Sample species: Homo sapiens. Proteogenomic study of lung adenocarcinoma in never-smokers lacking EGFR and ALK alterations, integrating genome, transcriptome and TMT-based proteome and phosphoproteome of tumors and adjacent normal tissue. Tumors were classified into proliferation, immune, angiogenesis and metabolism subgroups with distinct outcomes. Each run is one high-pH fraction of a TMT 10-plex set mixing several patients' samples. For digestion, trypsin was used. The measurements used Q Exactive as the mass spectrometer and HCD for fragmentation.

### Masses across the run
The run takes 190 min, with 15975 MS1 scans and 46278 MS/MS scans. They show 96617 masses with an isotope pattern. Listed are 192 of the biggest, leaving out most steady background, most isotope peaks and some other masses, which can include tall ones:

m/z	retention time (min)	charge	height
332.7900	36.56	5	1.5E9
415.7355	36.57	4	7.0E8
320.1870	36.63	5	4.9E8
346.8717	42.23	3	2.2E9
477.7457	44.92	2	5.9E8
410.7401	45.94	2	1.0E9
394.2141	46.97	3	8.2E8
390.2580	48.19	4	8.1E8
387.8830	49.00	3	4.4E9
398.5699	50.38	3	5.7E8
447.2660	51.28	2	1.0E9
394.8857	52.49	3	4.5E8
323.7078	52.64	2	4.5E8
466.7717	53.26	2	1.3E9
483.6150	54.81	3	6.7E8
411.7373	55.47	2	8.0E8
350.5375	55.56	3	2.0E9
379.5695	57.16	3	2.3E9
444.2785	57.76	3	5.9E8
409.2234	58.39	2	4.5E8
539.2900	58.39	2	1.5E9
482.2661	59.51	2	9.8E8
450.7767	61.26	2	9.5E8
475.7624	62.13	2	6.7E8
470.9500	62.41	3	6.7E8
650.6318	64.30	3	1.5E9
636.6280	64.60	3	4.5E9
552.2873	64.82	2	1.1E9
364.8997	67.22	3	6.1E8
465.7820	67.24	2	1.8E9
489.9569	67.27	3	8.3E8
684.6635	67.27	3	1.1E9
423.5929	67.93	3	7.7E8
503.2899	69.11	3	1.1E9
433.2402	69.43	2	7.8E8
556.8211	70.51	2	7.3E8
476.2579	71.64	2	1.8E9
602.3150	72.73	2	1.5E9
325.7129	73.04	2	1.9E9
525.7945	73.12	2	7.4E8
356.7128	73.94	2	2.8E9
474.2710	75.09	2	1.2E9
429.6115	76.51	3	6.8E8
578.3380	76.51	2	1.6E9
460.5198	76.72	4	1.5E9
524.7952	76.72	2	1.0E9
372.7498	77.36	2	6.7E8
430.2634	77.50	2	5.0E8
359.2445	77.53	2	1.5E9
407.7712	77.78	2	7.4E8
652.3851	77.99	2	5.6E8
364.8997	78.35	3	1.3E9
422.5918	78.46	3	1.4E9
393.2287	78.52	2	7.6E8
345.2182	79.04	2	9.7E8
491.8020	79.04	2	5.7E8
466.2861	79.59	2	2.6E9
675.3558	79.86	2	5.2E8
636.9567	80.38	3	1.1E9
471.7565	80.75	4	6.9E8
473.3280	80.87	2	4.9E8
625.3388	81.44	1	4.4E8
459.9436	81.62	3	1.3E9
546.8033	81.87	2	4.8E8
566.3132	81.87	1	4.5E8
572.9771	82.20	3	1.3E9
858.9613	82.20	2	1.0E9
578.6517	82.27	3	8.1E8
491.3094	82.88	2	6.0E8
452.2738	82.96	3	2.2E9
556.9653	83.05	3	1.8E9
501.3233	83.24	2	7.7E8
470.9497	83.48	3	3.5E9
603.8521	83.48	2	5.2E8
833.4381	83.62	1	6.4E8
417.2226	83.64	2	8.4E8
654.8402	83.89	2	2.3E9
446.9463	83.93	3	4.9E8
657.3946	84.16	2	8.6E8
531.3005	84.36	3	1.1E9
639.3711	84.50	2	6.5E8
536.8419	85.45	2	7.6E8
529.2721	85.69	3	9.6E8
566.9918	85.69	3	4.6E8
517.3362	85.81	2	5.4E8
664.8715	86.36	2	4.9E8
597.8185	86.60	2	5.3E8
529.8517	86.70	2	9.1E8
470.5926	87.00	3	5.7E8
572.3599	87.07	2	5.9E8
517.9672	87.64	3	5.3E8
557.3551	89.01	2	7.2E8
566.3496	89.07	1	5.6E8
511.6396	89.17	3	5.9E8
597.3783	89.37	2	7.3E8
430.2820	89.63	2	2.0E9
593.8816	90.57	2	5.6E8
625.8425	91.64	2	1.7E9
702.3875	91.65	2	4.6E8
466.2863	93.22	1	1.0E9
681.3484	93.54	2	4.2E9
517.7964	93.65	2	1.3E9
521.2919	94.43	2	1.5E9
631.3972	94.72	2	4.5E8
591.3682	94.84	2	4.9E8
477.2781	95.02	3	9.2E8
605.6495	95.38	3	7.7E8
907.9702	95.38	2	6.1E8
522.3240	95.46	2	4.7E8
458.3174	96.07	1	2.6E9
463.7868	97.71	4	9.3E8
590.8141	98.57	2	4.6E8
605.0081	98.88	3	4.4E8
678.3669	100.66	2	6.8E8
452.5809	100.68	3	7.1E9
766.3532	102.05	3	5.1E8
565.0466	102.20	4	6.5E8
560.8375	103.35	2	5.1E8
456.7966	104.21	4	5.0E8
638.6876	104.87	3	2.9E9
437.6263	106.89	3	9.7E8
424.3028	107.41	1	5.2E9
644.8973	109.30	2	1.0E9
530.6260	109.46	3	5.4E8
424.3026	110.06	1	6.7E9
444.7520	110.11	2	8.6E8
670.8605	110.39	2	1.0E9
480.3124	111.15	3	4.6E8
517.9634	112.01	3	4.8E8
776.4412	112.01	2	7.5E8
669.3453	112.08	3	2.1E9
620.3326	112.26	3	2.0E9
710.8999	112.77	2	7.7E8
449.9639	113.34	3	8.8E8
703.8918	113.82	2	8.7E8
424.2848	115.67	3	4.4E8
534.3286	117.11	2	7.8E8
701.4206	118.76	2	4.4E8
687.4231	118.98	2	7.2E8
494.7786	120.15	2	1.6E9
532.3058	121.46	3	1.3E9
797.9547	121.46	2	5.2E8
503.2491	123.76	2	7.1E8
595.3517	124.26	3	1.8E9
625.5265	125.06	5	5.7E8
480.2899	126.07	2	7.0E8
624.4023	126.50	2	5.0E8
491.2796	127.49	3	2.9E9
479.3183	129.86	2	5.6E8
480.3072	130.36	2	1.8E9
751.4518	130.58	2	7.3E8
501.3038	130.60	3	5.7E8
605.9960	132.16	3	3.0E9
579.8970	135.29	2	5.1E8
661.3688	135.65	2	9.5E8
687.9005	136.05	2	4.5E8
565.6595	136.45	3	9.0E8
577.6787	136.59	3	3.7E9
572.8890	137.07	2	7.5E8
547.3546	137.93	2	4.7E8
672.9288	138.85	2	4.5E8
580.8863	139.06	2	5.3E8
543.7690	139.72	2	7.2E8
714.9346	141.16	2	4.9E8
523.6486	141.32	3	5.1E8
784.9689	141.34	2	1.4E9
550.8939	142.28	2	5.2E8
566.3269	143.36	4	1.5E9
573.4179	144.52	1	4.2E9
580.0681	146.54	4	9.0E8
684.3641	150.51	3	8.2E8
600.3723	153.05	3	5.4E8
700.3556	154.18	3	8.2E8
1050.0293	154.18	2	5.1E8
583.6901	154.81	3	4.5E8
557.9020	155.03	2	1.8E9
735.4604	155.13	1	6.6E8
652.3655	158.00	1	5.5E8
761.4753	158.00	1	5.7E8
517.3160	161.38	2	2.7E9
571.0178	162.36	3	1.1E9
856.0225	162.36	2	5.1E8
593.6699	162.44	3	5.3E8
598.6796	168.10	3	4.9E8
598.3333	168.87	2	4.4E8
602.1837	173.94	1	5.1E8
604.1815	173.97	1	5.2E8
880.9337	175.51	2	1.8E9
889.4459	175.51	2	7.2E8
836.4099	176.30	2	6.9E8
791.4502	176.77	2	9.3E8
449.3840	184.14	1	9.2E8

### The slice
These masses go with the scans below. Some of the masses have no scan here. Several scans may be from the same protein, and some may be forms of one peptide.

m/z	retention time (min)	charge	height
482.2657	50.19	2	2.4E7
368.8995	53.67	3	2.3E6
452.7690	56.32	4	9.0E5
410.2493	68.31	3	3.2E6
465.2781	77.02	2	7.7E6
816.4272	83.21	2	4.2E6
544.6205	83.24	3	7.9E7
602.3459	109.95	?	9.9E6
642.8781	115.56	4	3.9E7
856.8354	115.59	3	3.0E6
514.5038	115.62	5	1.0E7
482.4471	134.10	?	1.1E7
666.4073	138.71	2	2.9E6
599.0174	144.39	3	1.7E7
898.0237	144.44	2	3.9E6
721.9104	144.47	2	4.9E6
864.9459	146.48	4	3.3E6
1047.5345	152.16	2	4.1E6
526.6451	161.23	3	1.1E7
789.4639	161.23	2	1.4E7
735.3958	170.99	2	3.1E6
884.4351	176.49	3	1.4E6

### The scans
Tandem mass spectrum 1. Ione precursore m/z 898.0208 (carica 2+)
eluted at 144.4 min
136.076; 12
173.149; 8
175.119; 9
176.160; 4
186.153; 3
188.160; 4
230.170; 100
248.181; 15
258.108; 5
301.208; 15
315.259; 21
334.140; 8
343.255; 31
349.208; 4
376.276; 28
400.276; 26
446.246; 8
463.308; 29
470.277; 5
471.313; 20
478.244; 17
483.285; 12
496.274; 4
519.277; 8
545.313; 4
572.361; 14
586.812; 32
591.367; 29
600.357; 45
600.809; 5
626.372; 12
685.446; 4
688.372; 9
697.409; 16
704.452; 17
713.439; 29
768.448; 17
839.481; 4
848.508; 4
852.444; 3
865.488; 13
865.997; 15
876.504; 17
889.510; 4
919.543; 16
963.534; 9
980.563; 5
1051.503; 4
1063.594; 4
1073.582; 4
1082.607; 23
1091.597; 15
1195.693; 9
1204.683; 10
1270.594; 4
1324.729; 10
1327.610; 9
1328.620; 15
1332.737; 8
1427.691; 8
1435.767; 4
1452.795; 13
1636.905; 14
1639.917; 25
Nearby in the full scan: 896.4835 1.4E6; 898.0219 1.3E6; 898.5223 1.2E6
Putative peptide: [TMT6plex]-IQEIYSQIQSK[TMT6plex]
Conf.: firm, 99%
Interpreted peaks:
136.076,imm Y
230.170,whole tag
258.108,int QE
315.259,a1
343.255,b1
376.276,y1
463.308,y2
471.313,b2
572.361,a3
591.367,y3
600.357,b3
685.446,a4
704.452,y4
713.439,b4
848.508,a5
876.504,b5
889.510,precursor-NH3^2
919.543,y6
963.534,b6
1063.594,a7
1073.582,b7-H2O
1082.607,y7
1091.597,b7
1195.693,y8
1204.683,b8
1324.729,y9
1332.737,b9
1435.767,y10-NH3
1452.795,y10

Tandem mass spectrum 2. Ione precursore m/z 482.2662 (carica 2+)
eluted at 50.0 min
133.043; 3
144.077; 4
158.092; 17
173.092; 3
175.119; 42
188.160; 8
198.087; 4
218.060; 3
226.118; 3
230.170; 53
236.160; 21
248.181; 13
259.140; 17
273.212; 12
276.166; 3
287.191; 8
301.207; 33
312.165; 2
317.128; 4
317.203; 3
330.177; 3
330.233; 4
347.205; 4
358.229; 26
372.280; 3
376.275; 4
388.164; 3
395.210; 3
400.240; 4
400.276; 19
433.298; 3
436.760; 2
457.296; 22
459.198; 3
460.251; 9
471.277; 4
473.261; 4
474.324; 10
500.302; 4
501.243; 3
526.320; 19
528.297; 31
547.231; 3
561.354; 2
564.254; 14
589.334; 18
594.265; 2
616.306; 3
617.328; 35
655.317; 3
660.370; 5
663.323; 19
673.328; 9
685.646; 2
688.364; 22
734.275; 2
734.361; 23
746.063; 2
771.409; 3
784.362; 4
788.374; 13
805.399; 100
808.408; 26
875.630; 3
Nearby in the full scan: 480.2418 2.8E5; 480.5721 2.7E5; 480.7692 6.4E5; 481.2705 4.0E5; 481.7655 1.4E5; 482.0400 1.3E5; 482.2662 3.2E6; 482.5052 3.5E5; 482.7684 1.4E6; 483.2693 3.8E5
Putative peptide: [TMT6plex]-AVGC[Carbamidomethyl]ATR
Conf.: firm, 99%
Interpreted peaks:
133.043,imm C(cam)
158.092,y1-NH3
175.119,y1
230.170,whole tag
259.140,y2-NH3
273.212,a1
276.166,y2
301.207,b1
317.128,int VGC[Carbamidomethyl]
330.177,y3-NH3
347.205,y3
372.280,a2
388.164,int VGC[Carbamidomethyl]A
400.276,b2
457.296,b3
473.261,precursor-H2O^2
547.231,y5-NH3
564.254,y5
589.334,a4
617.328,b4
660.370,a5
663.323,y6
688.364,b5
771.409,b6-H2O

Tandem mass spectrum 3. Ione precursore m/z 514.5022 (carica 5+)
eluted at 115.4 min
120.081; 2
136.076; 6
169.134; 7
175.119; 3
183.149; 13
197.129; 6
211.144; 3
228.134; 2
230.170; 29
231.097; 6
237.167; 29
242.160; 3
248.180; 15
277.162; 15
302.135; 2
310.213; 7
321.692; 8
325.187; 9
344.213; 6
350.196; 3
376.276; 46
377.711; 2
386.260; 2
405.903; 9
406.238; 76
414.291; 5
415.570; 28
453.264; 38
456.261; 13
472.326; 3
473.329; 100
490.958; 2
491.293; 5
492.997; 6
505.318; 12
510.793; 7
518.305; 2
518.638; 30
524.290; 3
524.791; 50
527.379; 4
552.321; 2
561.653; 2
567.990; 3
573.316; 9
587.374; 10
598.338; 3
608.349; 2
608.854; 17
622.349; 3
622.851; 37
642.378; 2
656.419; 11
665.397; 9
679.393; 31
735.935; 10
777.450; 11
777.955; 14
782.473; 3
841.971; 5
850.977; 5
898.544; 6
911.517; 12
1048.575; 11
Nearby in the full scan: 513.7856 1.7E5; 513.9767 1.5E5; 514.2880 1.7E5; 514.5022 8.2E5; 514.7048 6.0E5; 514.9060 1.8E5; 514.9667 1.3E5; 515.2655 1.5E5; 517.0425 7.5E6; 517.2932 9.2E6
Putative peptide: [TMT6plex]-RVAPEEHPVLLTEAPLNPK[TMT6plex]
Conf.: firm, 99%
Interpreted peaks:
169.134,int PV-CO
183.149,int PL-CO
197.129,int PV
211.144,int PL
228.134,int LN
230.170,whole tag
231.097,int TE
237.167,y2^2
302.135,int TEA
310.213,int PVL
325.187,int PLN
350.196,b7^3
376.276,y1
415.570,b9^3
453.264,b10^3
456.261,b6^2
473.329,y2
490.958,b11^3
524.791,b7^2
573.316,b8^2
587.374,y3
622.851,b9^2
679.393,b10^2
735.935,b11^2
777.450,b12-H2O^2
777.955,b12-H2O^2 M+1
782.473,b5
841.971,b13-H2O^2
850.977,b13^2
911.517,b6
1048.575,b7

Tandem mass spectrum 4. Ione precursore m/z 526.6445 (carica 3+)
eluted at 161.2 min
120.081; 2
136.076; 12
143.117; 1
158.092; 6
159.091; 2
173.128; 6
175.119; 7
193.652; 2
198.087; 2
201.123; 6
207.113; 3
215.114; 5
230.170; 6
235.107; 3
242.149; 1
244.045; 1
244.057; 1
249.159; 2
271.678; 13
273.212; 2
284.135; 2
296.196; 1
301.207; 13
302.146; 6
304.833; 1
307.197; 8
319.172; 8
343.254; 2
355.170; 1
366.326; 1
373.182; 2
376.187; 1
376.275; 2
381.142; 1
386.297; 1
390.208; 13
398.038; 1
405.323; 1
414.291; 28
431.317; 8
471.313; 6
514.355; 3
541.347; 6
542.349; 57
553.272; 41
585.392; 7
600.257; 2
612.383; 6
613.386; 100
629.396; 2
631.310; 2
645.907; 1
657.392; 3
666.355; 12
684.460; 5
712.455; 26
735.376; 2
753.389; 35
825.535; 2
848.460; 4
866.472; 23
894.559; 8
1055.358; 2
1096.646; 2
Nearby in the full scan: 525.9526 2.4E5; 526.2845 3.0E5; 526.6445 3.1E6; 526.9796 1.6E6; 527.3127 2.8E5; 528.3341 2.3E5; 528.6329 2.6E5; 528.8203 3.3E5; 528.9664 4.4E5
Putative peptide: [TMT6plex]-AIQAVLSLYASGR
Conf.: firm, 99%
Interpreted peaks:
136.076,imm Y
158.092,y1-NH3
173.128,int LS-CO
175.119,y1
201.123,int LS
207.113,int YA-CO
215.114,y2-NH3
230.170,whole tag
235.107,int YA
242.149,int IQ
273.212,a1
301.207,b1
302.146,y3-NH3
319.172,y3
373.182,y4-NH3
386.297,a2
390.208,y4
414.291,b2
514.355,a3
542.349,b3
553.272,y5
585.392,a4
613.386,b4
666.355,y6
684.460,a5
712.455,b5
735.376,y7-H2O
753.389,y7
825.535,b6
848.460,y8-H2O
866.472,y8
894.559,b7-H2O

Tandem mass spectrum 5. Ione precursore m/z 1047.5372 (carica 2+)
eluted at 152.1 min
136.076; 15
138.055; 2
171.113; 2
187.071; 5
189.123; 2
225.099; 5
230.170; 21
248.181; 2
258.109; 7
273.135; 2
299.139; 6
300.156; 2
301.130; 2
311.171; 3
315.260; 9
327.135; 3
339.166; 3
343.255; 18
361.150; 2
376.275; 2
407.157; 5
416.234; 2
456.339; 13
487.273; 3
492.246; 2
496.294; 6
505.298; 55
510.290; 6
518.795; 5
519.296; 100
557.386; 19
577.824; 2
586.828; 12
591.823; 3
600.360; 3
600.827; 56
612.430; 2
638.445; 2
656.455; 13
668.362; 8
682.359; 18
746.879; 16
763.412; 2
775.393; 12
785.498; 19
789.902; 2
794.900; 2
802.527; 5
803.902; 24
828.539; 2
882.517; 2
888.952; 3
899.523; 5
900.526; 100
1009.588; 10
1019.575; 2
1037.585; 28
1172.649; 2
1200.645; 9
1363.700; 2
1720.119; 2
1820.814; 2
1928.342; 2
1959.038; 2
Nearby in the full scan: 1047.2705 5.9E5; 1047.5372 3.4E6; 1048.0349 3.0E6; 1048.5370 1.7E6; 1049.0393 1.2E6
Putative peptide: [TMT6plex]-ILTVEDHYYEGGIGEAV
Conf.: firm, 99%
Interpreted peaks:
136.076,imm Y
171.113,y2-H2O
187.071,int EG
189.123,y2
230.170,whole tag
258.109,int GEA
273.135,int HY-CO
299.139,int YY-CO
300.156,y3-H2O
301.130,int HY
315.260,a1
327.135,int YY
343.255,b1
407.157,int YEGG
456.339,b2
557.386,b3
591.823,b8-H2O^2
600.827,b8^2
638.445,b4-H2O
656.455,b4
682.359,b9^2
746.879,b10^2
775.393,b11^2
785.498,b5
794.900,b12-H2O^2
803.902,b12^2
882.517,b6-H2O
888.952,b14^2
900.526,b6
1009.588,a7
1019.575,b7-H2O
1037.585,b7
1172.649,a8
1200.645,b8
1363.700,b9

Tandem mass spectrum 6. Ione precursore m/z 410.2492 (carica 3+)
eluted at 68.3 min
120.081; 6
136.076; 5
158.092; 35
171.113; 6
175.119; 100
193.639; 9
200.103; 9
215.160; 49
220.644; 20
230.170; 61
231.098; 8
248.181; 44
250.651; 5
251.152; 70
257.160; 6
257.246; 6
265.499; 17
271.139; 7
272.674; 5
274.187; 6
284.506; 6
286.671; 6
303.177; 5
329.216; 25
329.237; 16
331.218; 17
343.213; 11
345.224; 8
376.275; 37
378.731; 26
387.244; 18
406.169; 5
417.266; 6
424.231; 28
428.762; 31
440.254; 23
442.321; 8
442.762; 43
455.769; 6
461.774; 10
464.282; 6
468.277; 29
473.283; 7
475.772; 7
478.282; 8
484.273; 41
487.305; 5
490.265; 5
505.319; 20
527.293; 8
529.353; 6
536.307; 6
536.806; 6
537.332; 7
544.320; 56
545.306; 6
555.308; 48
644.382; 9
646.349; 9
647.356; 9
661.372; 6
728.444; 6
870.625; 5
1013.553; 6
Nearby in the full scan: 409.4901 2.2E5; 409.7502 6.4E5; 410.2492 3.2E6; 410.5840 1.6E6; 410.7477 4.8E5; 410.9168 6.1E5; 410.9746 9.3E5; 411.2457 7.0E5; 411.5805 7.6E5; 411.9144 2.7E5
Putative peptide: [TMT6plex]-RDAIAQAVR
Conf.: firm, 99%
Interpreted peaks:
158.092,y1-NH3
171.113,int AV
175.119,y1
193.639,b1^2
200.103,int AQ
230.170,whole tag
251.152,b2^2
257.160,y2-NH3
271.139,int AQA
274.187,y2
286.671,b3^2
343.213,b4^2
345.224,y3
378.731,b5^2
442.762,b6^2
473.283,y4
478.282,b7^2
484.273,b2-NH3
527.293,y5-NH3
544.320,y5
555.308,b3-NH3
728.444,y7

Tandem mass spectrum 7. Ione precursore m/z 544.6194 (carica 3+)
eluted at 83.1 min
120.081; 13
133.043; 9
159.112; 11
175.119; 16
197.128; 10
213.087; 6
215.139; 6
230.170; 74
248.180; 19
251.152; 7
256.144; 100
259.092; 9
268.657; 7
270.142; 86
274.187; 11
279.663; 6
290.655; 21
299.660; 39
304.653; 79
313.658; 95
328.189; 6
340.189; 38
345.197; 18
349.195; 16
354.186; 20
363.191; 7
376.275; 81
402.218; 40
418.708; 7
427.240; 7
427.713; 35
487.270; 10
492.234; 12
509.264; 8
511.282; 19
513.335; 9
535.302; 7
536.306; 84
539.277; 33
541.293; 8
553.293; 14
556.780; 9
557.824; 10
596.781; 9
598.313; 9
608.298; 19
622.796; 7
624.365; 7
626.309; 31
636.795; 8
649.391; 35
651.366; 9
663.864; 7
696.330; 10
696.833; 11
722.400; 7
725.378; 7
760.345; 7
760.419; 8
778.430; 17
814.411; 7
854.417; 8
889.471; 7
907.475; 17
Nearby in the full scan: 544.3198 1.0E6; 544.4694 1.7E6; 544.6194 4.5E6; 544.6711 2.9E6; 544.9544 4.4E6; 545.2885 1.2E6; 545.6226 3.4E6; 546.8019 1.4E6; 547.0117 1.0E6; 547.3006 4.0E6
Putative peptide: [TMT6plex]-DGHSVEELC[Carbamidomethyl]K[TMT6plex]
Conf.: firm, 99%
Interpreted peaks:
133.043,imm C(cam)
230.170,whole tag
259.092,int EE
268.657,y2^2
270.142,b3^2
304.653,b4-H2O^2
313.658,b4^2
345.197,b1
354.186,b5-H2O^2
363.191,b5^2
376.275,y1
402.218,b2
418.708,b6-H2O^2
427.713,b6^2
492.234,b7^2
511.282,a3
536.306,y2
539.277,b3
598.313,a4
608.298,b4-H2O
626.309,b4
649.391,y3
725.378,b5
760.419,y4-H2O
778.430,y4
854.417,b6
889.471,y5-H2O
907.475,y5

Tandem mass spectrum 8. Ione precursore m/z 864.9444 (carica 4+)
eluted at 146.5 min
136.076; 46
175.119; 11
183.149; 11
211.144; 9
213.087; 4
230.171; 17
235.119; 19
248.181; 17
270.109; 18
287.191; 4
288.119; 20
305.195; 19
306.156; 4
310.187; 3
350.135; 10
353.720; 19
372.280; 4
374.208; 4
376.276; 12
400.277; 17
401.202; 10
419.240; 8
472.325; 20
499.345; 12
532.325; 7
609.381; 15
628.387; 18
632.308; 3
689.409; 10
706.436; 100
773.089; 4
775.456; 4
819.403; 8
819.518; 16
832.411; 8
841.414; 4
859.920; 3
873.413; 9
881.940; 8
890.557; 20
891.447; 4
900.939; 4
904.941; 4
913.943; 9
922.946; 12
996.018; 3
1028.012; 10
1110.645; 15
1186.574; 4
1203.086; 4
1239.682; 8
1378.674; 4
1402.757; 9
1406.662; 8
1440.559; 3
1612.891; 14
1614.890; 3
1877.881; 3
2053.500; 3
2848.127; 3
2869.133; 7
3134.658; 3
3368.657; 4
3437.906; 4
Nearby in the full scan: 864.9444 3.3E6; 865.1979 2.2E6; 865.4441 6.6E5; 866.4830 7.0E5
Putative peptide: [TMT6plex]-TTGIVM[Oxidation]DS[Formyl]GDGVTHTVPIYEGYALPHAILR
Conf.: speculative, 15%
Also possible: [TMT6plex]-TTGIVM[Oxidation]DSGDGVTHT[Formyl]VPIYEGYALPHAILR (speculative, 5%); [TMT6plex]-TTGIVM[Oxidation]DSGDGVT[Formyl]HTVPIYEGYALPHAILR (speculative, 5%); [TMT6plex]-T[Formyl]TGIVM[Oxidation]DSGDGVTHTVPIYEGYALPHAILR (speculative, 5%); another sequence or form (fair, 70%)
Same sequence; the site is what is uncertain.
Interpreted peaks, taking the likeliest candidate:
136.076,imm Y
175.119,y1
183.149,int PI-CO
211.144,int PI
230.171,whole tag
235.119,int PH
305.195,y5^2
306.156,int PHA
350.135,int YEG
353.720,y6^2
374.208,int PIY
419.240,int ALPH
472.325,y4
532.325,int PHAIL
609.381,y5
689.409,y6-NH3
706.436,y6
819.518,y7
873.413,b15^2
890.557,y8
913.943,b16-H2O^2
922.946,b16^2
1028.012,b18^2
1110.645,y10
1186.574,b10-CH4SO
1239.682,y11
1378.674,y25^2
1402.757,y12
1406.662,b12
1612.891,y14

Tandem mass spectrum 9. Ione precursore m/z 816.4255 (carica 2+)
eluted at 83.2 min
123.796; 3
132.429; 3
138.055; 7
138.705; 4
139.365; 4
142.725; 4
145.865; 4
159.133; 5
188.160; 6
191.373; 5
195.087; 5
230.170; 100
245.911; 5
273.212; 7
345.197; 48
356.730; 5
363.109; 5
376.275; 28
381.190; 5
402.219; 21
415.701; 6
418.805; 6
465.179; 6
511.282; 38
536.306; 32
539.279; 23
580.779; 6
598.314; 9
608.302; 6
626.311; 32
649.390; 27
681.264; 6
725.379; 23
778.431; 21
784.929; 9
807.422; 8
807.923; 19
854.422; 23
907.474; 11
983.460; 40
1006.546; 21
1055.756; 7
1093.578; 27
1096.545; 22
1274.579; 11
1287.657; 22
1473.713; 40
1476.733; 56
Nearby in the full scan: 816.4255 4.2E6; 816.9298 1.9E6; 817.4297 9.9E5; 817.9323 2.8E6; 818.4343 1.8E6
Same neutral mass as scan 7, in a different charge state and at about the same time. Shared peaks include that scan's b4, b5, b6, y1, y2, y3, y4 and y5.
Putative peptide: [TMT6plex]-DGHSVEELC[Carbamidomethyl]K[TMT6plex]
Conf.: firm, 99%
Interpreted peaks:
195.087,int GH
230.170,whole tag
345.197,b1
376.275,y1
381.190,int GHSV
402.219,b2
511.282,a3
536.306,y2
539.279,b3
598.314,a4
608.302,b4-H2O
626.311,b4
649.390,y3
725.379,b5
778.431,y4
807.422,precursor-H2O^2
854.422,b6
907.474,y5
983.460,b7
1006.546,y6
1093.578,y7
1096.545,b8
1287.657,y9

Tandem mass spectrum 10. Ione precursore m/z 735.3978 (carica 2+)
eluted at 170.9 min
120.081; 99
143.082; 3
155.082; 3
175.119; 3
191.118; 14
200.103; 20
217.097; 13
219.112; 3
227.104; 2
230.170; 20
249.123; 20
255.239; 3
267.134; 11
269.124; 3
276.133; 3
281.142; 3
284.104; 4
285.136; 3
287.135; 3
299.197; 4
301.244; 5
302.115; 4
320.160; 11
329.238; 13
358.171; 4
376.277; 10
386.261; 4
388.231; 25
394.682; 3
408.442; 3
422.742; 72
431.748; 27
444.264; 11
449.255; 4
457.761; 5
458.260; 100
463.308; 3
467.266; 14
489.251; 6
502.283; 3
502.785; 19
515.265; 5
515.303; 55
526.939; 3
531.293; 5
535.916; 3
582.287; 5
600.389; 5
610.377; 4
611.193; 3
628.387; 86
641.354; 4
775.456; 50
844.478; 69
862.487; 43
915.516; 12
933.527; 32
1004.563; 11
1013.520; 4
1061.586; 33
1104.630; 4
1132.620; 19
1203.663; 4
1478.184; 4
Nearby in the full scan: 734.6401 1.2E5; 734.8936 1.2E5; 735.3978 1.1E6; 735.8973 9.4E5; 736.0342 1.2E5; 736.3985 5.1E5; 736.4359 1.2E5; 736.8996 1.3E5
Putative peptide: [TMT6plex]-VGEIFSAAGAAFT
Conf.: firm, 99%
Interpreted peaks:
120.081,imm F
143.082,int AA
191.118,int AF-CO
200.103,int AAG
219.112,int AF
230.170,whole tag
249.123,y2-H2O
267.134,y2
287.135,int SAAG
301.244,a1
320.160,y3-H2O
329.238,b1
386.261,b2
515.303,b3
600.389,a4
610.377,b4-H2O
628.387,b4
775.456,b5
844.478,b6-H2O
862.487,b6
915.516,b7-H2O
933.527,b7
1004.563,b8
1061.586,b9
1104.630,a10
1132.620,b10
1203.663,b11

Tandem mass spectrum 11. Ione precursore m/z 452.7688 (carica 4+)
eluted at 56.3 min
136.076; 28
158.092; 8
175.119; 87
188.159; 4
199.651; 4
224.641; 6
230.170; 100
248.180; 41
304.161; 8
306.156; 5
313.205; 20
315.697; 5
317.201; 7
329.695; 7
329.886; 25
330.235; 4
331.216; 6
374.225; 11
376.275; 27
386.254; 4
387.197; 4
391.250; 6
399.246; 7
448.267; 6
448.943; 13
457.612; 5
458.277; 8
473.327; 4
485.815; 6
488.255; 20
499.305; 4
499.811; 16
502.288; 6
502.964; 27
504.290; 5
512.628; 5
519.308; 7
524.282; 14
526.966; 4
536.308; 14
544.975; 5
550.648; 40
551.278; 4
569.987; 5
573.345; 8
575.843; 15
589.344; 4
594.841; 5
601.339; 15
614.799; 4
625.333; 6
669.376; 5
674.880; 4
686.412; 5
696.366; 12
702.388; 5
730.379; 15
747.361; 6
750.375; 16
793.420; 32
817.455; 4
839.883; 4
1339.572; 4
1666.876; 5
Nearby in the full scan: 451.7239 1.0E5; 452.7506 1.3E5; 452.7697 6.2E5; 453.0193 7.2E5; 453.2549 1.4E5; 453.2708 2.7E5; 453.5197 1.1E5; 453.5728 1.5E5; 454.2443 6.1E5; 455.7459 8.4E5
Putative peptide: [TMT6plex]-SGQRK[TMT6plex]PATSYVR
Conf.: firm, 99%
Interpreted peaks:
136.076,imm Y
158.092,y1-NH3
175.119,y1
230.170,whole tag
304.161,y5-H2O^2
317.201,b1
329.695,b4^2
374.225,b2
448.267,precursor-H2O^4
499.811,b5-NH3^2
502.288,b3
524.282,y4
575.843,y8^2
625.333,y5
686.412,b9^2
696.366,y6
793.420,y7

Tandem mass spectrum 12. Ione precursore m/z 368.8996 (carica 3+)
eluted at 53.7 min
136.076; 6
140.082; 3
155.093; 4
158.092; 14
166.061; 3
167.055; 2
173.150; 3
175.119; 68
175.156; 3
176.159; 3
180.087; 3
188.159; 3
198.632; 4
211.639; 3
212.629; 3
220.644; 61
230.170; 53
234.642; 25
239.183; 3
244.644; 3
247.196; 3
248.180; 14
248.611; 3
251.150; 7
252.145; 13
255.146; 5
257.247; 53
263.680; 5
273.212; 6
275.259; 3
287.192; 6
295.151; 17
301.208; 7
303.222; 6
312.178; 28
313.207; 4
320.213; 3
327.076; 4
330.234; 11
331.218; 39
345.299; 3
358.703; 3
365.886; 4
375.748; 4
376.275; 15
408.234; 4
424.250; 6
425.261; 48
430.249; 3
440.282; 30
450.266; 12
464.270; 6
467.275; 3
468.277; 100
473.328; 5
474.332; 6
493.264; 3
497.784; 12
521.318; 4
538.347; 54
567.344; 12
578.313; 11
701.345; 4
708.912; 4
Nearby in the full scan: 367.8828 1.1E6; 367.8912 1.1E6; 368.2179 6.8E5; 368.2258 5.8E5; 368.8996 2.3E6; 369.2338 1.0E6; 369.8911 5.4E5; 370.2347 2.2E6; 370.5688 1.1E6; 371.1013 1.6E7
Putative peptide: [TMT6plex]-THVLLHR
Conf.: firm, 99%
Interpreted peaks:
158.092,y1-NH3
175.119,y1
230.170,whole tag
234.642,b2^2
251.150,int LH
295.151,y2-NH3
303.222,a1
312.178,y2
331.218,b1
408.234,y3-NH3
425.261,y3
440.282,a2
450.266,b2-H2O
468.277,b2
521.318,y4-NH3
538.347,y4
567.344,b3

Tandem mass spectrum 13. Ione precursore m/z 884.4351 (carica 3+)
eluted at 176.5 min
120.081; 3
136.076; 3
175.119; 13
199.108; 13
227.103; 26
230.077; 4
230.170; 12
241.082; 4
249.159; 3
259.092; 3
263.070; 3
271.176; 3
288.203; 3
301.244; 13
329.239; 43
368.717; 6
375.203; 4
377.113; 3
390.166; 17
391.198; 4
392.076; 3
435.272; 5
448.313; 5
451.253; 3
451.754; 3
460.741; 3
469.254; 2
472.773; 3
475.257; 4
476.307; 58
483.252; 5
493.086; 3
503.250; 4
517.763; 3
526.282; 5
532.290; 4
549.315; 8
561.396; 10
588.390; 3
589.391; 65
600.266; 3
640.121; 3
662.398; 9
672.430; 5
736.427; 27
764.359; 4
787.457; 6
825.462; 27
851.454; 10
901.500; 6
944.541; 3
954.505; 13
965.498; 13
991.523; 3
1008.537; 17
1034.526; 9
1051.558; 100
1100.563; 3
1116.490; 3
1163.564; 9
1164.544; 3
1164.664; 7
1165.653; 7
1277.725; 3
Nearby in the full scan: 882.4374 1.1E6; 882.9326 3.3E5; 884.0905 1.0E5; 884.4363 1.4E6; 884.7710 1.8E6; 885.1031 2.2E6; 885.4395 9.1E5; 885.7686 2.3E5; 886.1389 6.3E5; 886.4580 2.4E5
Putative peptide: [TMT6plex]-VFIM[Oxidation]DNC[Trioxidation]EELIPEYLNFIR
Conf.: good, 90%
Interpreted peaks:
120.081,imm F
136.076,imm Y
175.119,y1
199.108,int PE-CO
227.103,int PE
230.077,int DN
230.170,whole tag
241.082,int EE-H2O
259.092,int EE
263.070,int M[Oxidation]D
271.176,y2-NH3
288.203,y2
301.244,a1
329.239,b1
375.203,int LNF
377.113,int M[Oxidation]DN
390.166,int PEY
391.198,int YLN
435.272,y3
448.313,a2
476.307,b2
503.250,int IPEY
526.282,y8^2
532.290,y4-NH3
549.315,y4
561.396,a3
589.391,b3
662.398,y5
672.430,b4-CH4SO
736.427,b4
764.359,int PEYLNF
787.457,b5-CH4SO
825.462,y6
851.454,b5
901.500,b6-CH4SO
954.505,y7
965.498,b6
1034.526,y8-NH3
1051.558,y8
1116.490,b7
1277.725,y10

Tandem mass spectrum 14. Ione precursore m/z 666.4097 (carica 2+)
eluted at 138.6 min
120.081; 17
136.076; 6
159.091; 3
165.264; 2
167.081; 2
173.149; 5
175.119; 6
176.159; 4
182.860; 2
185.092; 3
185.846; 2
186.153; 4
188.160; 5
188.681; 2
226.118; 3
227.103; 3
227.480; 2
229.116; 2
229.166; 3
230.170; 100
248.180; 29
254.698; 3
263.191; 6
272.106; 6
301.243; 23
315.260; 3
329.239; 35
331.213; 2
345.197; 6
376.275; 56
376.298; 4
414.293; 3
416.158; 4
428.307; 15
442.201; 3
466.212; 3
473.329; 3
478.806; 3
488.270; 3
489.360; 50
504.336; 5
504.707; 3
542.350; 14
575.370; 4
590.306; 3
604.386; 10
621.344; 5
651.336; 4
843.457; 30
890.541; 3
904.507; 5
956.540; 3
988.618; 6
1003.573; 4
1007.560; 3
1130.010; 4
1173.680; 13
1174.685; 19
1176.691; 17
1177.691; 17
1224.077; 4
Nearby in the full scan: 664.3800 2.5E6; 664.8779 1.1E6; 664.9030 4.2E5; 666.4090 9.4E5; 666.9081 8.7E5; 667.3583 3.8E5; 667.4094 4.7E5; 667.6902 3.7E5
Putative peptide: [TMT6plex]-VVNWDIK[TMT6plex]
Conf.: firm, 99%
Interpreted peaks:
159.091,imm W
229.116,int DI
230.170,whole tag
301.243,a1
329.239,b1
376.275,y1
416.158,int NWD
428.307,b2
489.360,y2
542.350,b3
604.386,y3
843.457,b5
904.507,y5
956.540,b6
1003.573,y6

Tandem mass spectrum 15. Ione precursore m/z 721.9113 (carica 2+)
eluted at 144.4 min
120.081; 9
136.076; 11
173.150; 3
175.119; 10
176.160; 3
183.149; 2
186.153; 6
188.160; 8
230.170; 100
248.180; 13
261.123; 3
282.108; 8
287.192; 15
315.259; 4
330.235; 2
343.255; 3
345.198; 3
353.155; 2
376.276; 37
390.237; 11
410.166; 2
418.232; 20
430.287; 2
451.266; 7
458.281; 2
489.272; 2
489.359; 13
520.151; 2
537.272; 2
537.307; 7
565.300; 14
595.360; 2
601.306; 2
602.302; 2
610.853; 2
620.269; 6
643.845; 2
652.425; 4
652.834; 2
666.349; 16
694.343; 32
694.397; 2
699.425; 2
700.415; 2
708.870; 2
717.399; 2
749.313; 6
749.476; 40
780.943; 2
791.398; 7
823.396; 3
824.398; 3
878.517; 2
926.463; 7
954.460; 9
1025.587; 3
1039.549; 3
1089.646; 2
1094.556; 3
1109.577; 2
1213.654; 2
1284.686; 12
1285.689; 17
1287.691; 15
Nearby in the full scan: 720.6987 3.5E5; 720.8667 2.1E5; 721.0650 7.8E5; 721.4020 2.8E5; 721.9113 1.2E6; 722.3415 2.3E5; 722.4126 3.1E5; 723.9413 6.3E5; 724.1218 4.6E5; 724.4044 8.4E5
Putative peptide: [TMT6plex]-GMFEPYLK[TMT6plex]
Conf.: firm, 99%
Interpreted peaks:
120.081,imm F
136.076,imm Y
230.170,whole tag
261.123,int PY
287.192,b1
376.276,y1
390.237,a2
418.232,b2
489.359,y2
537.307,a3
565.300,b3
652.425,y3
666.349,a4
694.343,b4
749.476,y4
791.398,b5
878.517,y5
926.463,a6
954.460,b6
1025.587,y6

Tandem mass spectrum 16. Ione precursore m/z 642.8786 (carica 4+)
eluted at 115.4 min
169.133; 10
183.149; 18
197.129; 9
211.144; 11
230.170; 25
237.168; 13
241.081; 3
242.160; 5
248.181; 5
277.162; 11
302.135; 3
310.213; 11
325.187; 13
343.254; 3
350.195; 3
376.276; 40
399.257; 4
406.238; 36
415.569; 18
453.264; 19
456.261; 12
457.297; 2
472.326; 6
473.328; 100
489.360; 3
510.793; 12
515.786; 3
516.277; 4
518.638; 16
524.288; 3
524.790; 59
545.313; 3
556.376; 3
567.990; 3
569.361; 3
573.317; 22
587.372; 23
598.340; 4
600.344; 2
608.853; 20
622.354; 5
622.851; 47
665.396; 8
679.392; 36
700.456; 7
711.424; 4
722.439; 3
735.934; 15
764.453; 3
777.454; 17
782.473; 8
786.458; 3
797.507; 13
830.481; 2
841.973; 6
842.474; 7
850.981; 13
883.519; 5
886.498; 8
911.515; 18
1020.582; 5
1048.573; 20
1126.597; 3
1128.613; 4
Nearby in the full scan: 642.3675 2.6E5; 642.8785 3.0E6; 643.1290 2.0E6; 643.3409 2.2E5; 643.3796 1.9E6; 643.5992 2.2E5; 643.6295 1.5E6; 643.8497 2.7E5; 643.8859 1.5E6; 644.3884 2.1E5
The same neutral mass as scan 3, in a different charge state and at about the same time. Recurring here: that scan's b10^2, b10^3, b11^2, b13^2, y1, y2, y2^2 and y3.
Putative peptide: [TMT6plex]-RVAPEEHPVLLTEAPLNPK[TMT6plex]
Conf.: firm, 99%
Interpreted peaks:
169.133,int PV-CO
183.149,int PL-CO
197.129,int PV
211.144,int PL
230.170,whole tag
237.168,y2^2
302.135,int TEA
310.213,int PVL
325.187,int PLN
350.195,b7^3
376.276,y1
399.257,y5^2
415.569,b9^3
453.264,b10^3
456.261,b6^2
473.328,y2
515.786,b7-H2O^2
516.277,b7-NH3^2
524.790,b7^2
556.376,b3
569.361,y3-H2O
573.317,b8^2
587.372,y3
622.851,b9^2
679.392,b10^2
700.456,y4
735.934,b11^2
777.454,b12-H2O^2
782.473,b5
786.458,b12^2
797.507,y5
841.973,b13-H2O^2
842.474,b13-NH3^2
850.981,b13^2
883.519,a6
886.498,b14^2
911.515,b6
1020.582,a7
1048.573,b7

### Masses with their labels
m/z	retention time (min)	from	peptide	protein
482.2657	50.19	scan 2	[TMT6plex]-AVGC[Carbamidomethyl]ATR	TKT
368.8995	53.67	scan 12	[TMT6plex]-THVLLHR	AP3B1
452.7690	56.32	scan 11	[TMT6plex]-SGQRK[TMT6plex]PATSYVR	RPL28
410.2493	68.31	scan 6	[TMT6plex]-RDAIAQAVR	TKT
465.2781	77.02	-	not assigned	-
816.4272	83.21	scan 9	[TMT6plex]-DGHSVEELC[Carbamidomethyl]K[TMT6plex]	TKT
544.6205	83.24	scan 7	[TMT6plex]-DGHSVEELC[Carbamidomethyl]K[TMT6plex]	TKT
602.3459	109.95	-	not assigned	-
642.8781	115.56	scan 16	[TMT6plex]-RVAPEEHPVLLTEAPLNPK[TMT6plex]	ACTG1 (or a close relative)
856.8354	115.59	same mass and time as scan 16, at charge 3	[TMT6plex]-RVAPEEHPVLLTEAPLNPK[TMT6plex]	ACTG1 (or a close relative)
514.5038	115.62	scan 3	[TMT6plex]-RVAPEEHPVLLTEAPLNPK[TMT6plex]	ACTG1 (or a close relative)
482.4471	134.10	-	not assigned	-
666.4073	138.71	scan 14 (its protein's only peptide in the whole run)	[TMT6plex]-VVNWDIK[TMT6plex]	NBEAL1 (rests on one peptide)
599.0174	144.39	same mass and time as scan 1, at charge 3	[TMT6plex]-IQEIYSQIQSK[TMT6plex]	TKT
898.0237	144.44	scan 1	[TMT6plex]-IQEIYSQIQSK[TMT6plex]	TKT
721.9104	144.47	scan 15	[TMT6plex]-GMFEPYLK[TMT6plex]	AP3B1 (or a close relative)
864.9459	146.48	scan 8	[TMT6plex]-TTGIVM[Oxidation]DS[Formyl]GDGVTHTVPIYEGYALPHAILR (only a guess)	ACTG1 (or a close relative), if the peptide is right
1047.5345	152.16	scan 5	[TMT6plex]-ILTVEDHYYEGGIGEAV	TKT
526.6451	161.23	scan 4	[TMT6plex]-AIQAVLSLYASGR	ACTG1 (or a close relative)
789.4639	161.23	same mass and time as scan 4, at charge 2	[TMT6plex]-AIQAVLSLYASGR	ACTG1 (or a close relative)
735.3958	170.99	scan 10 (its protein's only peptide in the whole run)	[TMT6plex]-VGEIFSAAGAAFT	BACC1 (rests on one peptide)
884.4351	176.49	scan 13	[TMT6plex]-VFIM[Oxidation]DNC[Trioxidation]EELIPEYLNFIR	HSP90AA1

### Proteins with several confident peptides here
- Scans 1, 2, 5, 6, 7 and 9: 5 peptides of Transketolase (TKT, P29401). These scans cover residues 217-226, 271-281, 373-379, 556-572 and 609-617 of its 623 residues.
- Scans 3, 4 and 16: 2 peptides of Actin, cytoplasmic 2 (ACTG1, P63261). These scans cover residues 95-113 and 135-147 of its 375 residues. Each could also come from a close relative. Scan 8 may belong here too.
- Scans 12 and 15: 2 peptides of AP-3 complex subunit beta-1 (AP3B1, O00203). These scans cover residues 366-373 and 870-876 of its 1094 residues. 1 of the peptides could also come from a close relative.